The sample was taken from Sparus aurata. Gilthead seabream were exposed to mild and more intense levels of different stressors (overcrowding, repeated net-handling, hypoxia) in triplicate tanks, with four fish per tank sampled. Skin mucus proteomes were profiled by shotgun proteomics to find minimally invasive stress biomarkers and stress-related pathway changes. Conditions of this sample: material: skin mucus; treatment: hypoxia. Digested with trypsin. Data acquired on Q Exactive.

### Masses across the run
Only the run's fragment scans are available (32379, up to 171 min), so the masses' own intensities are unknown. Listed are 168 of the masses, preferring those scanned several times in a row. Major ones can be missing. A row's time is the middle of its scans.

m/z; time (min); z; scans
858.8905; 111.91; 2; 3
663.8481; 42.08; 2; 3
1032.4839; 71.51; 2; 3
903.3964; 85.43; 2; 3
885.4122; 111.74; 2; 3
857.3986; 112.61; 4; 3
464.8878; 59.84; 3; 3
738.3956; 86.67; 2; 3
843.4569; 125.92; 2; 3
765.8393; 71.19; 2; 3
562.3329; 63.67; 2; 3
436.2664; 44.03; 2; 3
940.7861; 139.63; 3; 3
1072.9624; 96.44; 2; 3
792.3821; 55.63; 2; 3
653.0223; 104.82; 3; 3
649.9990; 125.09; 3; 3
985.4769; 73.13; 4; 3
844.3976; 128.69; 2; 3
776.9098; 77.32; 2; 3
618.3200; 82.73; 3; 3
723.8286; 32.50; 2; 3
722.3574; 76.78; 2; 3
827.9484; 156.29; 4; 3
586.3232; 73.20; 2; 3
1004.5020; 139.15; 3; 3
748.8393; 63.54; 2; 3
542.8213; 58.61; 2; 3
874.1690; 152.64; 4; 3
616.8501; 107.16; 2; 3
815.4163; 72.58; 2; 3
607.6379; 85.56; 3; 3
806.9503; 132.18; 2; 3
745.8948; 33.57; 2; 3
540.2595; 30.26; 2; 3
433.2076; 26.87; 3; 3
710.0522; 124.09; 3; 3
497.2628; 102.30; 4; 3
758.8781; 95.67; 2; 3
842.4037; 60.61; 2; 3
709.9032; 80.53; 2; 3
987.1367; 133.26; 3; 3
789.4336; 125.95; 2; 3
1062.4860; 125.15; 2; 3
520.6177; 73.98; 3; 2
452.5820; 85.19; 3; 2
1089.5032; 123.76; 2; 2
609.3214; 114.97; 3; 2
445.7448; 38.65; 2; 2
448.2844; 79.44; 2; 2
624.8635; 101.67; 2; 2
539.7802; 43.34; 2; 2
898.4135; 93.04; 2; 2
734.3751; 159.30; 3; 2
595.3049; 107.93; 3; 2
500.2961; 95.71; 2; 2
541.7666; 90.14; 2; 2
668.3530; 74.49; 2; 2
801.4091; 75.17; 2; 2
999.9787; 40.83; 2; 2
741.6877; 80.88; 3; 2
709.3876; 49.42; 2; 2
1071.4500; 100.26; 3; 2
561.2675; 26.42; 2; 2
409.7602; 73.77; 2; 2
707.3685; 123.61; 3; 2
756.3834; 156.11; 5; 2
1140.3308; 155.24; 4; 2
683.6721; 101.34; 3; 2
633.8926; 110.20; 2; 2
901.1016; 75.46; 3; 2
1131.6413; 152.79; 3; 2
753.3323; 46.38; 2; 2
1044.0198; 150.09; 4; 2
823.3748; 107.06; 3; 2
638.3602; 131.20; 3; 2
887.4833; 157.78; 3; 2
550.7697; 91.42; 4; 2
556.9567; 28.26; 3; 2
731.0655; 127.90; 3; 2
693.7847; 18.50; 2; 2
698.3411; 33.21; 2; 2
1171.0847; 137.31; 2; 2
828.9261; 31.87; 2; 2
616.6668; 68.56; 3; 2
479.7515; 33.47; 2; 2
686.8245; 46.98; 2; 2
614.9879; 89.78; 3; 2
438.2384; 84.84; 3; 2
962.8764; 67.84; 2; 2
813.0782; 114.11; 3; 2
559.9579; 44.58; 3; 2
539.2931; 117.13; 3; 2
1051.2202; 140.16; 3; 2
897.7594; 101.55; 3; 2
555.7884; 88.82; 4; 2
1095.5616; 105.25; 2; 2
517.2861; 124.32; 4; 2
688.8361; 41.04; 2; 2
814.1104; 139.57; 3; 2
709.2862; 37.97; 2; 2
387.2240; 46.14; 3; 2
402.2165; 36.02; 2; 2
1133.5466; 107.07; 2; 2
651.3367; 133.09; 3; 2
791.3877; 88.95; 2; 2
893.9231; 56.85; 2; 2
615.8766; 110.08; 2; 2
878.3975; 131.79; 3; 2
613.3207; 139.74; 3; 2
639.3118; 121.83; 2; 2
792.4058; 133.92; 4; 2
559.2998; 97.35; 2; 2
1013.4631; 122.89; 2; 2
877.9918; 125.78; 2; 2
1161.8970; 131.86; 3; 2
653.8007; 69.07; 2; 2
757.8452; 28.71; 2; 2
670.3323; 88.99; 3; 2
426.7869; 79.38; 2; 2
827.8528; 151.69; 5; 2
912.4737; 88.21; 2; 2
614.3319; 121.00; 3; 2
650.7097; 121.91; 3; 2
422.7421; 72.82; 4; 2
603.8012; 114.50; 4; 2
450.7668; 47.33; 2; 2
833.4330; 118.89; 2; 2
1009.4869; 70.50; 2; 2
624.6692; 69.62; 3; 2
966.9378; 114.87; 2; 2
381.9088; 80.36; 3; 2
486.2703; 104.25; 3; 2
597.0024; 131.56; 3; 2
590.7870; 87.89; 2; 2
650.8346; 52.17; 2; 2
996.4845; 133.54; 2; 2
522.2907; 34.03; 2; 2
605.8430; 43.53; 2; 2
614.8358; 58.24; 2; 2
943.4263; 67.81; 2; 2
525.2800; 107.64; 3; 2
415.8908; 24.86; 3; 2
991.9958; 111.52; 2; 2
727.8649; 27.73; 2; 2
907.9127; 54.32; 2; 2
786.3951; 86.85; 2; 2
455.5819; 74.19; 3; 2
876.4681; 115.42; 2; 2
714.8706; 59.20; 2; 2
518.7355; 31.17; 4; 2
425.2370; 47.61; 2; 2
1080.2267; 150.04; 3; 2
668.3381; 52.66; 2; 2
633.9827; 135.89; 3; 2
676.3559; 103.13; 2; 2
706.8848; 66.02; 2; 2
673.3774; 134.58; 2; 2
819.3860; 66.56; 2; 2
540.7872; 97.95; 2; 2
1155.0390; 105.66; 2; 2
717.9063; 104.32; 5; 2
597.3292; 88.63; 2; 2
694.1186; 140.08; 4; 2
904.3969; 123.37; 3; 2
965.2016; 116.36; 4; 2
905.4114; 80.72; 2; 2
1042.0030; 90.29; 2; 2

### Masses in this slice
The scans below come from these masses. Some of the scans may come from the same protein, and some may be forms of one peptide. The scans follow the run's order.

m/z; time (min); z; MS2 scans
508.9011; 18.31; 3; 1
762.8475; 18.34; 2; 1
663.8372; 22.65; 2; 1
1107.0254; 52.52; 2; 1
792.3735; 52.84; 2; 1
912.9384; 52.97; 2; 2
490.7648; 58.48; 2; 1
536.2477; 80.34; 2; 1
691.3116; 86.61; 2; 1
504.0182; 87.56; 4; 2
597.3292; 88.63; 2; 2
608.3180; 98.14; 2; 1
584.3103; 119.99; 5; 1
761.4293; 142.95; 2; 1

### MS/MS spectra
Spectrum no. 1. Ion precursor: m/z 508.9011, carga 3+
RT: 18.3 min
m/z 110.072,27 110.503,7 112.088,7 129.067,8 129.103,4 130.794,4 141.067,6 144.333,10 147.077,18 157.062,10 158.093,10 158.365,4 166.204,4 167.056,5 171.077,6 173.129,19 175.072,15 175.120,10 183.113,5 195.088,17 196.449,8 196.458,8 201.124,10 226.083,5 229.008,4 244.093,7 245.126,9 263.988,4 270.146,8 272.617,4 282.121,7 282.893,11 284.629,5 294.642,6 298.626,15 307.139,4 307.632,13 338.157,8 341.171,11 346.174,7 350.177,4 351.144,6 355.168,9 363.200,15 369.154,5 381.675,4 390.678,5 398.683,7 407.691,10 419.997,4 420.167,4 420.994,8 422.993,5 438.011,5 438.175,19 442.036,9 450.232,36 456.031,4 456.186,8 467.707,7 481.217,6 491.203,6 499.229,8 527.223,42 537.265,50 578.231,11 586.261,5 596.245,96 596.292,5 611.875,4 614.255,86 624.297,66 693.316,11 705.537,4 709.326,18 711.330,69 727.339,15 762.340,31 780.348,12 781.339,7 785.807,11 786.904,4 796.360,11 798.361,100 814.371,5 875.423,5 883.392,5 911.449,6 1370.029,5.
Fragment ions: 175.120: y1 +R; 363.200: y3 +TS; 450.232: y4 +S; 537.265: y5 +S; 624.297: y6 +S; 711.330: y7 +S; 798.361: y8 +S; 911.449: y9 +L; 195.088: b2 +HG; 282.121: b3 +S; 369.154: b4 +S; 456.186: b5 +S; 527.223: b6 +A; 614.255: b7 +S; 307.632: b7^2+; 727.339: b8 +L; 814.371: b9 +S; 407.691: b9^2+; 158.093: y1-NH3; 245.126: y2-NH3; 346.174: y3-NH3; 693.316: y7-H2O; 780.348: y8-H2O; 781.339: y8-NH3; 390.678: y8-H2O^2+; 351.144: b4-H2O; 438.175: b5-H2O; 596.245: b7-H2O; 298.626: b7-H2O^2+; 709.326: b8-H2O; 355.168: b8-H2O^2+; 796.360: b9-H2O; 398.683: b9-H2O^2+; 883.392: b10-H2O; 499.229: a6; 586.261: a7; 147.077: internal-SS-CO; 157.062: internal-SS-H2O; 173.129: internal-SL-CO; 175.072: internal-SS; 183.113: internal-SL-H2O; 201.124: internal-SL; 110.072: imm(H); 112.088: imm(R-NH3)
Matches:
* HGSSSASLSSSSSTSR, very strong, 99%
Protein: Desmoplakin b (LOC115591463, A0A671W225)

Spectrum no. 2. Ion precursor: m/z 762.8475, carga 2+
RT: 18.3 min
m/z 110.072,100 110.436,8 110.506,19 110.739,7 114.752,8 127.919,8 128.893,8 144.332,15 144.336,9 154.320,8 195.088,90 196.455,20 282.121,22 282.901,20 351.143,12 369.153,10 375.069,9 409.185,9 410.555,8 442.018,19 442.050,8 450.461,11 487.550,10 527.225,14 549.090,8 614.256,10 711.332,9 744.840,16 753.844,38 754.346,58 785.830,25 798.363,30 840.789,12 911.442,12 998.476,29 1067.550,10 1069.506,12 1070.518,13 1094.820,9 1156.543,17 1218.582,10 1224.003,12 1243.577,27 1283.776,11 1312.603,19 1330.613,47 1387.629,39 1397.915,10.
Same neutral mass as scan 1, at another charge and at about the same time. Recurring here: scan 1's b2, b3, b4, b6, b7, y7, y8 and y9.
Fragment ions: 711.332: y7; 798.363: y8 +S; 911.442: y9 +L; 998.476: y10 +S; 1069.506: y11 +A; 1156.543: y12 +S; 1243.577: y13 +S; 1330.613: y14 +S; 1387.629: y15 +G; 195.088: b2 +HG; 282.121: b3 +S; 369.153: b4 +S; 527.225: b6 +SA; 614.256: b7 +S; 1312.603: y14-H2O; 351.143: b4-H2O; 753.844: p-H2O^2+; 754.346: p-NH3^2+; 110.072: imm(H); 1070.518: y11 isotope
Matches:
* HGSSSASLSSSSSTSR, very strong, 99%
Protein: Desmoplakin b (LOC115591463, A0A671W225)

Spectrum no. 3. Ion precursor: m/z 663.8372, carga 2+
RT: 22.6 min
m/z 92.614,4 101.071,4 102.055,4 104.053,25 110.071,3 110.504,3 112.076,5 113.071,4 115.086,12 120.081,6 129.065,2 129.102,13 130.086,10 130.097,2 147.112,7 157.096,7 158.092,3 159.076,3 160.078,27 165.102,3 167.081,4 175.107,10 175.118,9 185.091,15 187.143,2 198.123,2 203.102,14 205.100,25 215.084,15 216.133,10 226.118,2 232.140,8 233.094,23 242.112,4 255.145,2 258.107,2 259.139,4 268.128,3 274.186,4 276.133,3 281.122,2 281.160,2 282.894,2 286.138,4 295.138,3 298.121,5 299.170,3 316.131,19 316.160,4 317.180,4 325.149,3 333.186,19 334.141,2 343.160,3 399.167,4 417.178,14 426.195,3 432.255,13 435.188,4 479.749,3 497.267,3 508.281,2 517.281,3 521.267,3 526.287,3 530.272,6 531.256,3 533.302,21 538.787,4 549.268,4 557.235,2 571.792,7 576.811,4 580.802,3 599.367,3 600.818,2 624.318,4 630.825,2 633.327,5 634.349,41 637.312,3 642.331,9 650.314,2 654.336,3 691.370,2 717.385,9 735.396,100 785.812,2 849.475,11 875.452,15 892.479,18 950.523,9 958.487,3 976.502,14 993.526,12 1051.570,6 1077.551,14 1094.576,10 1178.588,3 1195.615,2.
Fragment ions: 175.118: y1 +R; 232.140: y2 +G; 333.186: y3 +T; 432.255: y4 +V; 533.302: y5 +T; 634.349: y6 +T; 735.396: y7 +T; 892.479: y8 +R[Deamidated]; 993.526: y9 +T; 497.267: y9^2+; 1094.576: y10 +T; 1195.615: y11 +T; 233.094: b2 +MT; 334.141: b3 +T; 435.188: b4 +T; 158.092: y1-NH3; 316.160: y3-NH3; 717.385: y7-H2O; 875.452: y8-NH3; 976.502: y9-NH3; 1077.551: y10-NH3; 538.787: y10-H2O^2+; 1178.588: y11-NH3; 215.084: b2-H2O; 316.131: b3-H2O; 417.178: b4-H2O; 205.100: a2; 159.076: internal-TG; 175.107: internal-TT-CO; 185.091: internal-TT-H2O; 203.102: internal-TT; 259.139: internal-TR[Deamidated]; 104.053: imm(M)
Matches:
* MTTTR[Deamidated]TTTVTGR, strong, 90%
Protein: Desmoplakin b (LOC115591463, A0A671W225)

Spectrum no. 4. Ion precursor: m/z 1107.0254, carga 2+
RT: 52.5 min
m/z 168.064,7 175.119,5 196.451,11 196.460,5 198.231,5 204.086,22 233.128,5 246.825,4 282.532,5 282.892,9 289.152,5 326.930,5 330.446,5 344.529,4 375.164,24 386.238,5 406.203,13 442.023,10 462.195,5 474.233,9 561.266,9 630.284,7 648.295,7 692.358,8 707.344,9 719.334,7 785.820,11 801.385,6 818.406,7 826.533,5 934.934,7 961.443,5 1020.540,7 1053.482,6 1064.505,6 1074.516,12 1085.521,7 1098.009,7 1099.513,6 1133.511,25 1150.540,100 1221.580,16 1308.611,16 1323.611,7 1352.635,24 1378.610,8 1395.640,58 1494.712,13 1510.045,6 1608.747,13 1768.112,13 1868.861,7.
Fragment ions: 175.119: y1 +R; 406.203: y4 +SGS; 707.344: y7 +GSR[Deamidated]; 1053.482: y11; 1150.540: y12 +P; 1221.580: y13 +A; 1308.611: y14 +S; 1395.640: y15 +S; 1494.712: y16 +V; 1608.747: y17 +N; 1868.861: y19 +PY; 934.934: y19^2+; 719.334: b7; 818.406: b8 +V; 1133.511: y12-NH3; 1378.610: y15-NH3; 1098.009: p-H2O^2+; 375.164: internal-PYN; 462.195: internal-SPYN; 474.233: internal-PYNV; 561.266: internal-PYNVS; 648.295: internal-PYNVSS
Matches:
* GISSPYNVSSAPGSTTGSR[Deamidated]SGSR, strong, 90%
Protein: Desmoplakin b (LOC115591463, A0A671W225)

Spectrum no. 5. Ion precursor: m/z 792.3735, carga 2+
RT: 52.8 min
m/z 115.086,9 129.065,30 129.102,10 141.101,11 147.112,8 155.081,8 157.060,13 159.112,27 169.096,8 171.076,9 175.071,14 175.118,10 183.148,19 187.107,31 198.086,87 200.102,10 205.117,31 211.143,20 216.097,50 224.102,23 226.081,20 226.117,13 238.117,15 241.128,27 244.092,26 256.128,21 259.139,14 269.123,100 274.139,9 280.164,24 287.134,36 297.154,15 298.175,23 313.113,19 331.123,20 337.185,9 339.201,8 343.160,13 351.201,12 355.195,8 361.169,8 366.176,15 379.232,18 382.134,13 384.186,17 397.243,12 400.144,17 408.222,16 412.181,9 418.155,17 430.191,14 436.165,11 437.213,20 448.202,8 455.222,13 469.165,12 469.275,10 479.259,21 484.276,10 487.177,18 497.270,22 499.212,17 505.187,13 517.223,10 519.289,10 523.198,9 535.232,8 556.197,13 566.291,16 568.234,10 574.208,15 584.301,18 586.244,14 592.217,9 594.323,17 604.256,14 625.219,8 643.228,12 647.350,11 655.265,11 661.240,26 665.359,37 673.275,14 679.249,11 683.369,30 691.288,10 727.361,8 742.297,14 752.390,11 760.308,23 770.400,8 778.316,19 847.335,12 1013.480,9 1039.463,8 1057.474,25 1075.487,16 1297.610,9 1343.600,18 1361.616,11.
Fragment ions: 205.117: y2 +VS; 1297.610: y14; 129.065: b2 +GA; 216.097: b3 +S; 287.134: b4 +A; 384.186: b5 +P; 497.270: b6 +L; 584.301: b7 +S; 683.369: b8 +V; 770.400: b9 +S; 187.107: y2-H2O; 274.139: y3-H2O; 361.169: y4-H2O; 448.202: y5-H2O; 535.232: y6-H2O; 198.086: b3-H2O; 269.123: b4-H2O; 366.176: b5-H2O; 479.259: b6-H2O; 566.291: b7-H2O; 665.359: b8-H2O; 752.390: b9-H2O; 1013.480: b12-H2O; 1361.616: b16-H2O; 259.139: a4; 469.275: a6; 238.117: internal-SAP-H2O; 256.128: internal-SAP; 280.164: internal-PLS-H2O; 298.175: internal-PLS; 397.243: internal-PLSV; 484.276: internal-PLSVS
Matches:
* GASAPLSVSSSSSSSSVS, very strong, 99%
Protein: Desmoplakin b (LOC115591463, A0A671W225)

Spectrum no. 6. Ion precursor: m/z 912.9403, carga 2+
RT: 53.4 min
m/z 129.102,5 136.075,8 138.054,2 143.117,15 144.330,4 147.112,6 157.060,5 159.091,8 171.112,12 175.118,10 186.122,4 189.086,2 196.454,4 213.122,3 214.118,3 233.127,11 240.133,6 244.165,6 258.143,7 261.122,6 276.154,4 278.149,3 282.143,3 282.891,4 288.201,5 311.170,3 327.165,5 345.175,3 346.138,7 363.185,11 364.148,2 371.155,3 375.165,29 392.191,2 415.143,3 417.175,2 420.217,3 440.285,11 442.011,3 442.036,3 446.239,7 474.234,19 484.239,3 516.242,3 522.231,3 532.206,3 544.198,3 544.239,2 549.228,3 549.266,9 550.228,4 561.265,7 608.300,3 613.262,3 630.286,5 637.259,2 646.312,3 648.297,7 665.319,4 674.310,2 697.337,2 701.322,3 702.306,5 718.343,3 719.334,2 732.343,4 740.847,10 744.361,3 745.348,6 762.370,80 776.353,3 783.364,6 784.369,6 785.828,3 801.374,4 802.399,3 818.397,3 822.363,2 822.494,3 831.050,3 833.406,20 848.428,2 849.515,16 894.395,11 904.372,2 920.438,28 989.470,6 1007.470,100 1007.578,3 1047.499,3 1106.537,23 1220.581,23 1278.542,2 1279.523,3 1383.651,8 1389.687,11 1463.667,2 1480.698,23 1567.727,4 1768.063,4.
Relative to scan 4, the neutral mass is about 388.17 Da lighter. The peaks in common include scan 4's b7, b8 and y1. Shifted by that mass: scan 4's y11 to 665.319 (y7 here), y12 to 762.370 (y8 here), y13 to 833.406 (y9 here), y14 to 920.438 (y10 here), y15 to 1007.470 (y11 here).
Fragment ions: 175.118: y1 +R; 420.217: y4 +TGS; 608.300: y6 +ST; 665.319: y7 +G; 762.370: y8 +P; 833.406: y9 +A; 920.438: y10 +S; 1007.470: y11 +S; 1106.537: y12 +V; 1220.581: y13 +N; 1383.651: y14 +Y; 1480.698: y15 +P; 740.847: y15^2+; 1567.727: y16 +S; 784.369: y16^2+; 171.112: b2 +GI; 258.143: b3 +S; 345.175: b4 +S; 719.334: b7 +PYN; 818.397: b8 +V; 648.297: y7-NH3; 744.361: y8-H2O; 745.348: y8-NH3; 1463.667: y15-NH3; 732.343: y15-NH3^2+; 240.133: b3-H2O; 327.165: b4-H2O; 701.322: b7-H2O; 702.306: b7-NH3; 801.374: b8-NH3; 143.117: a2; 186.122: internal-NV-CO; 189.086: internal-ST; 214.118: internal-NV; 233.127: internal-PY-CO; 261.122: internal-PY; 375.165: internal-PYN; 474.234: internal-PYNV; 561.265: internal-PYNVS; 136.075: imm(Y)
Matches:
* GISSPYNVSSAPGSTTGSR, very strong, 99%
Protein: Desmoplakin b (LOC115591463, A0A671W225)

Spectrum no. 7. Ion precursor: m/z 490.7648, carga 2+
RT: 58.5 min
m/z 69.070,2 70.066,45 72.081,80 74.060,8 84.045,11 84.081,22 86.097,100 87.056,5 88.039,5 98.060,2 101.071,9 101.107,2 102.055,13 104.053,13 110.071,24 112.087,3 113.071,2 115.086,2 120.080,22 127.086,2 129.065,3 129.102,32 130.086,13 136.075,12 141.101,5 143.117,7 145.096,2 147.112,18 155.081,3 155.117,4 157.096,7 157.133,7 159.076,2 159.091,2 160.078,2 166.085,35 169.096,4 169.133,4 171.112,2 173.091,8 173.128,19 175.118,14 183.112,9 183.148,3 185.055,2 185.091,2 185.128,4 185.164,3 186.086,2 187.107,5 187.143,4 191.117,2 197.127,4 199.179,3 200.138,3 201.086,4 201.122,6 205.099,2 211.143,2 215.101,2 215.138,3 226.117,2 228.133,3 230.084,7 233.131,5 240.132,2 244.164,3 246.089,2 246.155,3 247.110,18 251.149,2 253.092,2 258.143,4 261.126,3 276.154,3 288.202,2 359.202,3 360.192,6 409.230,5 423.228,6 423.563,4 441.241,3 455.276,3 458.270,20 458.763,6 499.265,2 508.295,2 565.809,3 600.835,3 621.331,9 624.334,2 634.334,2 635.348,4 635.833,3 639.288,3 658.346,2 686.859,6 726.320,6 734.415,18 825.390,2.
Fragment ions: no ion series assigned
Matches: not identified

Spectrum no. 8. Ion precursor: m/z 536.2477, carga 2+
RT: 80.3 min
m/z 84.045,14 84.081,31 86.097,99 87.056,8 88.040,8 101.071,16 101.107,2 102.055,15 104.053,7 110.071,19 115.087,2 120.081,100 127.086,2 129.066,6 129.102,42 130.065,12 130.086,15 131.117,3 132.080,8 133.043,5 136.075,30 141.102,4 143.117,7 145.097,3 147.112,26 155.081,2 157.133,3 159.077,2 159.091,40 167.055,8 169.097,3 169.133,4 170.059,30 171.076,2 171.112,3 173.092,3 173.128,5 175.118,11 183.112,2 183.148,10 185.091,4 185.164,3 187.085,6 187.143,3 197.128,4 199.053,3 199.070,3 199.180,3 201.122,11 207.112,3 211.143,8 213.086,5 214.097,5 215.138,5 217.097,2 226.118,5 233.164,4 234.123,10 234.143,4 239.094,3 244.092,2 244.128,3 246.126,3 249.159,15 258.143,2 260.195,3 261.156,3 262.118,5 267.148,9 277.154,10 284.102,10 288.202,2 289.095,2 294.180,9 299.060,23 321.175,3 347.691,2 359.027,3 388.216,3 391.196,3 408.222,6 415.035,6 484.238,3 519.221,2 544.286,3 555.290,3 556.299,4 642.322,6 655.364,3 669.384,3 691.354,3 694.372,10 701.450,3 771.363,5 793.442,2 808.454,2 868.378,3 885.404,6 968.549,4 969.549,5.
Fragment ions: 147.112: y1 +K; 294.180: y2 +F; 408.222: y3 +N; 555.290: y4 +F; 642.322: y5 +S; 771.363: y6 +E; 885.404: y7 +N; 129.102: y1-H2O; 130.086: y1-NH3; 277.154: y2-NH3; 391.196: y3-NH3; 868.378: y7-NH3; 284.102: b2-NH3; 84.045: imm(E-H2O); 84.081: imm(K-NH3); 87.056: imm(N); 101.107: imm(K); 102.055: imm(E); 120.081: imm(F); 159.091: imm(W)
Matches:
* WNESFNFK, very strong, 99%
Protein: Protein kinase C (PRKCA, A0A671UE76)

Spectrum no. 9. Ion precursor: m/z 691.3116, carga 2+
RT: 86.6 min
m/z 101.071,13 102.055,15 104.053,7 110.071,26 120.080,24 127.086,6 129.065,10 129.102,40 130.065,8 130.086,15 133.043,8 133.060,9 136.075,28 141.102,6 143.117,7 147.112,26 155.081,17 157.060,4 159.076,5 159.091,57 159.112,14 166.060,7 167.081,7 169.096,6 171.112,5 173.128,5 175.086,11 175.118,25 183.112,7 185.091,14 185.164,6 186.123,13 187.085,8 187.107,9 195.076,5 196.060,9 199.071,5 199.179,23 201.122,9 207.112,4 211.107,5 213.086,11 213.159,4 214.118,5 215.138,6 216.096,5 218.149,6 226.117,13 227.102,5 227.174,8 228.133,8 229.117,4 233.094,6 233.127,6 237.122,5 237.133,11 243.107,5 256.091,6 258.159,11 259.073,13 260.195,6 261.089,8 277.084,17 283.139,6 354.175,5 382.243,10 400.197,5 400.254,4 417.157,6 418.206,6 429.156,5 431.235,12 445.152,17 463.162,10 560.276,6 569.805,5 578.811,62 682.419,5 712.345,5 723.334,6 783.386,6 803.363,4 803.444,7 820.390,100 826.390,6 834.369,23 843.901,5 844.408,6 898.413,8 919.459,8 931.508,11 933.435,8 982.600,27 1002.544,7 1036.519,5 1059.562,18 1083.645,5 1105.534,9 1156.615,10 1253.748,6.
Fragment ions: 175.118: y1 +R; 431.235: y4 +AGQ; 560.276: y5 +E; 723.334: y6 +Y; 820.390: y7 +P; 919.459: y8 +V; 1105.534: y9 +W; 277.084: b2 +EM[Oxidation]; 463.162: b3 +W; 803.363: y7-NH3; 213.086: b2-CH4SO; 259.073: b2-H2O; 445.152: b3-H2O; 102.055: a1; 101.071: imm(Q); 104.053: imm(M); 136.075: imm(Y); 159.091: imm(W)
Matches:
* EM[Oxidation]WVPYEAGQR, very strong, 99%
Protein: Desmoplakin b (LOC115591463, A0A671W225)
Apparently also in the isolation window: LIPGAGATEIELAK (2+, m/z 691.90): 147.112: y1; 218.149: y2; 227.174: b2; 803.444: y7; 931.508: y9; 1002.544: y10; 1059.562: y11; 1156.615: y12

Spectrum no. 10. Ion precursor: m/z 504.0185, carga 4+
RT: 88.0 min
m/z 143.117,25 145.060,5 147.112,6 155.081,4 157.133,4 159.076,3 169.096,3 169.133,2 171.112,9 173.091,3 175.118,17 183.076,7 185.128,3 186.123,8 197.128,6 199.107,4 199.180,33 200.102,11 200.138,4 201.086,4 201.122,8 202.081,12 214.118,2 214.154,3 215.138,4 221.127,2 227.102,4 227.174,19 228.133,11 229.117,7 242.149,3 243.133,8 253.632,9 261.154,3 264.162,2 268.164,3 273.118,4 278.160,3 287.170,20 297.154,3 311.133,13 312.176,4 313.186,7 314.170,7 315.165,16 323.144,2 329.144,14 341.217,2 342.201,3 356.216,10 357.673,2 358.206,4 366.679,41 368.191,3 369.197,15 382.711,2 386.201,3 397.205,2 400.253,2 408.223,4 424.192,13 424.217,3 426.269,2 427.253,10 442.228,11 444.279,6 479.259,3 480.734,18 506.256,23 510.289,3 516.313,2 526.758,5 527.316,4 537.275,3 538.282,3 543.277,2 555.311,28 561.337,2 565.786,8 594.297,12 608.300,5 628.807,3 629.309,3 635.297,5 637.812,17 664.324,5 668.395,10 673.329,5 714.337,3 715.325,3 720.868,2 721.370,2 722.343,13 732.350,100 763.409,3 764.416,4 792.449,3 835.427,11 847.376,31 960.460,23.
Fragment ions: 175.118: y1 +R; 312.176: y2 +H; 369.197: y3 +G; 506.256: y4 +H; 253.632: y4^2+; 635.297: y5 +E; 732.350: y6 +P; 366.679: y6^2+; 847.376: y7 +D; 424.192: y7^2+; 960.460: y8 +I; 480.734: y8^2+; 537.275: y9^2+ +I; 565.786: y10^2+ +G; 594.297: y11^2+ +G; 637.812: y12^2+ +S; 673.329: y13^2+ +A; 227.174: b2 +LL; 356.216: b3 +E; 427.253: b4 +A; 555.311: b5 +Q; 668.395: b6 +I; 714.337: y6-H2O; 715.325: y6-NH3; 357.673: y6-H2O^2+; 628.807: y12-H2O^2+; 664.324: y13-H2O^2+; 720.868: y14-H2O^2+; 538.282: b5-NH3; 199.180: a2; 527.316: a5; 143.117: internal-GI-CO; 145.060: internal-SG; 157.133: internal-IA-CO; 159.076: internal-AS; 171.112: internal-GI; 173.091: internal-EA-CO; 183.076: internal-EA-H2O; 185.128: internal-IA; 199.107: internal-PE-CO; 200.102: internal-AQ; 201.086: internal-EA; 201.122: internal-ID-CO; 202.081: internal-SGG; 214.154: internal-QI-CO; 215.138: internal-LE-CO; 227.102: internal-PE; 228.133: internal-GGI; 229.117: internal-ID; 242.149: internal-QI; 243.133: internal-LE; 273.118: internal-ASGG; 311.133: internal-EAQ-H2O; 313.186: internal-AQI; 314.170: internal-LEA; 315.165: internal-SGGI; 329.144: internal-EAQ; 341.217: internal-GGII; 342.201: internal-IID; 442.228: internal-LEAQ; 629.309: y12-H2O^2+ isotope; 721.370: y14-H2O^2+ isotope
Matches:
* LLEAQIASGGIIDPEHGHR, very strong, 99%
Protein: Desmoplakin b (LOC115591463, A0A671W225)

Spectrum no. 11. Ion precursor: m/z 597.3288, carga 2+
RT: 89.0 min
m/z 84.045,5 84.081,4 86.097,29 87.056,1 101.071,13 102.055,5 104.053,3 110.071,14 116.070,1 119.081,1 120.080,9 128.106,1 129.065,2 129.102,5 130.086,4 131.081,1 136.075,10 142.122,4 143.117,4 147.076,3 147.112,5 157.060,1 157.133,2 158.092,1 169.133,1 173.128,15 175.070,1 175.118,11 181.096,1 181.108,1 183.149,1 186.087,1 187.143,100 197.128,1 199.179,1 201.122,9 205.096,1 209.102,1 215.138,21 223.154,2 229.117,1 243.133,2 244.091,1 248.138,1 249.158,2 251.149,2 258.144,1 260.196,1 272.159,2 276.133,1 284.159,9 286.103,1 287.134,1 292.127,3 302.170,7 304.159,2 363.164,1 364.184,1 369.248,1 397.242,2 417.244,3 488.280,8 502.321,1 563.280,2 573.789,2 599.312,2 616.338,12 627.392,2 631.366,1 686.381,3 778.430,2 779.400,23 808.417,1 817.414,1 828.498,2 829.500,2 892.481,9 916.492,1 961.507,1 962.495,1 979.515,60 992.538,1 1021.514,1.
Fragment ions: 175.118: y1 +R; 304.159: y2 +E; 417.244: y3 +I; 488.280: y4 +A; 616.338: y5 +Q; 779.400: y6 +Y; 892.481: y7 +L; 979.515: y8 +S; 215.138: b2 +TI; 302.170: b3 +S; 158.092: y1-NH3; 287.134: y2-NH3; 599.312: y5-NH3; 961.507: y8-H2O; 962.495: y8-NH3; 197.128: b2-H2O; 284.159: b3-H2O; 397.242: b4-H2O; 187.143: a2; 173.128: internal-IS-CO; 201.122: internal-IS; 243.133: internal-IE; 292.127: internal-YQ; 363.164: internal-YQA; 364.184: internal-SLY; 84.045: imm(E-H2O); 86.097: imm(L/I); 101.071: imm(Q); 102.055: imm(E); 136.075: imm(Y)
Matches:
* TISLYQAIER, very strong, 99%
Protein: Desmoplakin b (LOC115591463, A0A671W225)
Apparently also in the isolation window: SSENFEELLK (2+, m/z 598.30): 147.112: y1; 175.070: b2; 260.196: y2; 502.321: y4; 631.366: y5; 778.430: y6; 1021.514: y8

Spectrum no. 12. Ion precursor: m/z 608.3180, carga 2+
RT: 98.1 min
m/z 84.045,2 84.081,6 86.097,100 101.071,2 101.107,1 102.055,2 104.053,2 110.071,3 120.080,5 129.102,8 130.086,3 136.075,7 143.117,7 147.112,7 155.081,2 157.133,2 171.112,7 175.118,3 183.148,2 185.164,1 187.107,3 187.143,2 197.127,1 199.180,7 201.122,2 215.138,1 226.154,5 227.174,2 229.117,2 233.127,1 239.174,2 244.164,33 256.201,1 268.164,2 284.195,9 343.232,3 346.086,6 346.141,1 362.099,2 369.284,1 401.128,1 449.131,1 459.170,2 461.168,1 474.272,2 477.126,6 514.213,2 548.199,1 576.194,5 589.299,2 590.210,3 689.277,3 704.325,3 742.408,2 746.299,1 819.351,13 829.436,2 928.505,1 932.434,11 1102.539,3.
Fragment ions: 147.112: y1 +K; 244.164: y2 +P; 343.232: y3 +V; 474.272: y4 +M; 589.299: y5 +D; 704.325: y6 +D; 819.351: y7 +D; 932.434: y8 +I; 1102.539: y10 +GI; 171.112: b2 +LG; 284.195: b3 +I; 129.102: y1-H2O; 130.086: y1-NH3; 226.154: y2-H2O; 143.117: a2; 256.201: a3; 197.127: internal-VP; 199.180: internal-II-CO; 201.122: internal-ID-CO; 227.174: internal-II; 229.117: internal-ID; 346.086: internal-DDD; 346.141: internal-DMV; 362.099: internal-DDM; 459.170: internal-IDDD; 461.168: internal-DDMV; 477.126: internal-DDDM; 84.081: imm(K-NH3); 86.097: imm(L/I); 101.107: imm(K); 104.053: imm(M)
Matches:
* LGIIDDDMVPK, very strong, 99%
Protein: Desmoplakin b (LOC115591463, A0A671W225)

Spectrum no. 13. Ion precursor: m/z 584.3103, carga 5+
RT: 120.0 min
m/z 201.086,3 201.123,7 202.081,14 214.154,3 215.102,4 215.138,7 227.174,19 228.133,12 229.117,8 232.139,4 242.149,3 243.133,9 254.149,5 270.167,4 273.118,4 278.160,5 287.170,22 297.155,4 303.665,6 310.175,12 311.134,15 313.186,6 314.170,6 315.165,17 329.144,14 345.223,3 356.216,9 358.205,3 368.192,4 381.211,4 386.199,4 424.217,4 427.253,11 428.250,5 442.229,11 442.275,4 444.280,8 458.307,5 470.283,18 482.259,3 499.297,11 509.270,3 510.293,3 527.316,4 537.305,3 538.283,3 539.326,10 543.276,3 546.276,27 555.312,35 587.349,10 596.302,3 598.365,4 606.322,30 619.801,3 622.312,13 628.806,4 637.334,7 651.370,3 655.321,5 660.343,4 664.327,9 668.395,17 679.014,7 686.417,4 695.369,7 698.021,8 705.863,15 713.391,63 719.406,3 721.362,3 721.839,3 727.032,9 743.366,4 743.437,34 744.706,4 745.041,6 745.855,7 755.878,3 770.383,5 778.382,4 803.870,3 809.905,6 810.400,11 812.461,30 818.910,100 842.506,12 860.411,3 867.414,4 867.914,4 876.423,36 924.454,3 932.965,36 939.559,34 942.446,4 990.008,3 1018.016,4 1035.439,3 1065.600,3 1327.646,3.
Relative to scan 10, this peptide measures about 904.47 Da heavier. The peaks in common include that scan's b2, b3, b4, b5 and b6. Moved by the same mass, divided by the ion's charge: that scan's y4^2+ to 705.863 (y12^2+ here), y6^2+ to 818.910 (y14^2+ here), y7^2+ to 876.423 (y15^2+ here), y8^2+ to 932.965 (y16^2+ here), y10^2+ to 1018.016 (y18^2+ here).
Fragment ions: 310.175: y2 +YK; 381.211: y3 +A; 482.259: y4 +T; 596.302: y5 +N; 695.369: y6 +V; 810.400: y7 +D; 637.334: y11^2+; 705.863: y12^2+ +H; 770.383: y13^2+ +E; 818.910: y14^2+ +P; 546.276: y14^3+; 876.423: y15^2+ +D; 932.965: y16^2+ +I; 622.312: y16^3+; 1018.016: y18^2+ +GI; 679.014: y18^3+; 698.021: y19^3+ +G; 727.032: y20^3+ +S; 227.174: b2 +LL; 356.216: b3 +E; 427.253: b4 +A; 555.312: b5 +Q; 668.395: b6 +I; 809.905: y14-H2O^2+; 867.414: y15-H2O^2+; 867.914: y15-NH3^2+; 924.454: y16-NH3^2+; 537.305: b5-H2O; 538.283: b5-NH3; 651.370: b6-NH3; 527.316: a5; 201.086: internal-EA; 201.123: internal-ID-CO; 202.081: internal-SGG; 214.154: internal-QI-CO; 215.102: internal-DV; 215.138: internal-LE-CO; 228.133: internal-GGI; 229.117: internal-ID; 242.149: internal-QI; 243.133: internal-LE; 273.118: internal-ASGG; 297.155: internal-VNT-H2O; 311.134: internal-EAQ-H2O; 313.186: internal-AQI; 314.170: internal-LEA; 315.165: internal-VNT; 329.144: internal-EAQ; 386.199: internal-VNTA; 442.229: internal-LEAQ
Matches:
* LLEAQIASGGIIDPEHGHRIDVNTAYK, very strong, 99%
Protein: Desmoplakin b (LOC115591463, A0A671W225)
Apparently also in the isolation window: RTGAIVDVPVGVELLGR (3+, m/z 584.34): 232.139: y2; 345.223: y3; 458.307: y4; 499.297: b5; 587.349: y5; 598.365: b6; 686.417: y6; 713.391: b7; 743.437: y7; 812.461: b8; 842.506: y8; 939.559: y9; 1065.600: b11

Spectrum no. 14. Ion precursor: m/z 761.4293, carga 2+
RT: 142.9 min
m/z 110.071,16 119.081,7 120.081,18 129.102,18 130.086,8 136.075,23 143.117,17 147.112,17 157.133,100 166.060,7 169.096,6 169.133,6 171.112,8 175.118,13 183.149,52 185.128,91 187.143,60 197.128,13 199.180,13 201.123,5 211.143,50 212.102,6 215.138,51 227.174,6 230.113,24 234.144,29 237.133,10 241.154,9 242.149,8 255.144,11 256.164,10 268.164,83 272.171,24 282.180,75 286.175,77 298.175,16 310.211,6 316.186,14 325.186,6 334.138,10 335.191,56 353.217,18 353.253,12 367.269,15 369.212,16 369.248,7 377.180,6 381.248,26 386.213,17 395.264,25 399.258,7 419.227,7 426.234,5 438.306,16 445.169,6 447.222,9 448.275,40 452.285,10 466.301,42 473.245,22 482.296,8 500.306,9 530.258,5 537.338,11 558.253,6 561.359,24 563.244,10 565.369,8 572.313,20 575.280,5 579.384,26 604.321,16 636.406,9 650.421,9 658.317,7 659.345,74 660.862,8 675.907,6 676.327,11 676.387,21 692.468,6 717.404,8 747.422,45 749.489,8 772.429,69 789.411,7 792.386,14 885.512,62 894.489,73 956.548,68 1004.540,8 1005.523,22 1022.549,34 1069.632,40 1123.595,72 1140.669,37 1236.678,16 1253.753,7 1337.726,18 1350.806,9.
Fragment ions: 147.112: y1 +K; 234.144: y2 +S; 335.191: y3 +T; 448.275: y4 +I; 561.359: y5 +I; 676.387: y6 +D; 747.422: y7 +A; 894.489: y8 +F; 1022.549: y9 +Q; 1123.595: y10 +T; 1236.678: y11 +L; 1337.726: y12 +T; 185.128: b2 +AI; 286.175: b3 +T; 399.258: b4 +L; 500.306: b5 +T; 129.102: y1-H2O; 130.086: y1-NH3; 1004.540: y9-H2O; 1005.523: y9-NH3; 268.164: b3-H2O; 381.248: b4-H2O; 482.296: b5-H2O; 157.133: a2; 298.175: internal-TLT-H2O; 316.186: internal-TLT; 334.138: internal-FAD; 377.180: internal-TQF; 447.222: internal-FADI; 120.081: imm(F)
Matches:
* AITLTQFADIITSK, very strong, 99%
Protein: Desmoplakin b (LOC115591463, A0A671W225)

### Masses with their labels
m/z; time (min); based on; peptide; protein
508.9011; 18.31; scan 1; HGSSSASLSSSSSTSR; Desmoplakin b (A0A671W225)
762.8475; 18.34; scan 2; HGSSSASLSSSSSTSR; Desmoplakin b (A0A671W225)
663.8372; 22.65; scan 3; MTTTR[Deamidated]TTTVTGR; Desmoplakin b (A0A671W225)
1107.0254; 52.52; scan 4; GISSPYNVSSAPGSTTGSR[Deamidated]SGSR; Desmoplakin b (A0A671W225)
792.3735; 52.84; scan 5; GASAPLSVSSSSSSSSVS; Desmoplakin b (A0A671W225)
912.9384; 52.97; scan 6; GISSPYNVSSAPGSTTGSR; Desmoplakin b (A0A671W225)
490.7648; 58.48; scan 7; not assigned; -
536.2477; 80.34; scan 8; WNESFNFK; PRKCA
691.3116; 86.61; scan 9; EM[Oxidation]WVPYEAGQR; Desmoplakin b (A0A671W225)
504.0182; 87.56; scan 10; LLEAQIASGGIIDPEHGHR; Desmoplakin b (A0A671W225)
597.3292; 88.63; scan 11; TISLYQAIER; Desmoplakin b (A0A671W225)
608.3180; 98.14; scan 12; LGIIDDDMVPK; Desmoplakin b (A0A671W225)
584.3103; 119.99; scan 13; LLEAQIASGGIIDPEHGHRIDVNTAYK; Desmoplakin b (A0A671W225)
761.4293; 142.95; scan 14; AITLTQFADIITSK; Desmoplakin b (A0A671W225)

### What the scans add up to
- Scans 1, 2, 3, 4, 5, 6, 9, 10, 11, 12, 13 and 14: 11 peptides of Desmoplakin b (LOC115591463, A0A671W225). These scans cover residues 4021-4030, 4041-4067, 4224-4237, 4240-4255, 4346-4363, 4374-4385, 4481-4491, 4519-4529 and 4616-4638 of its 4676 residues.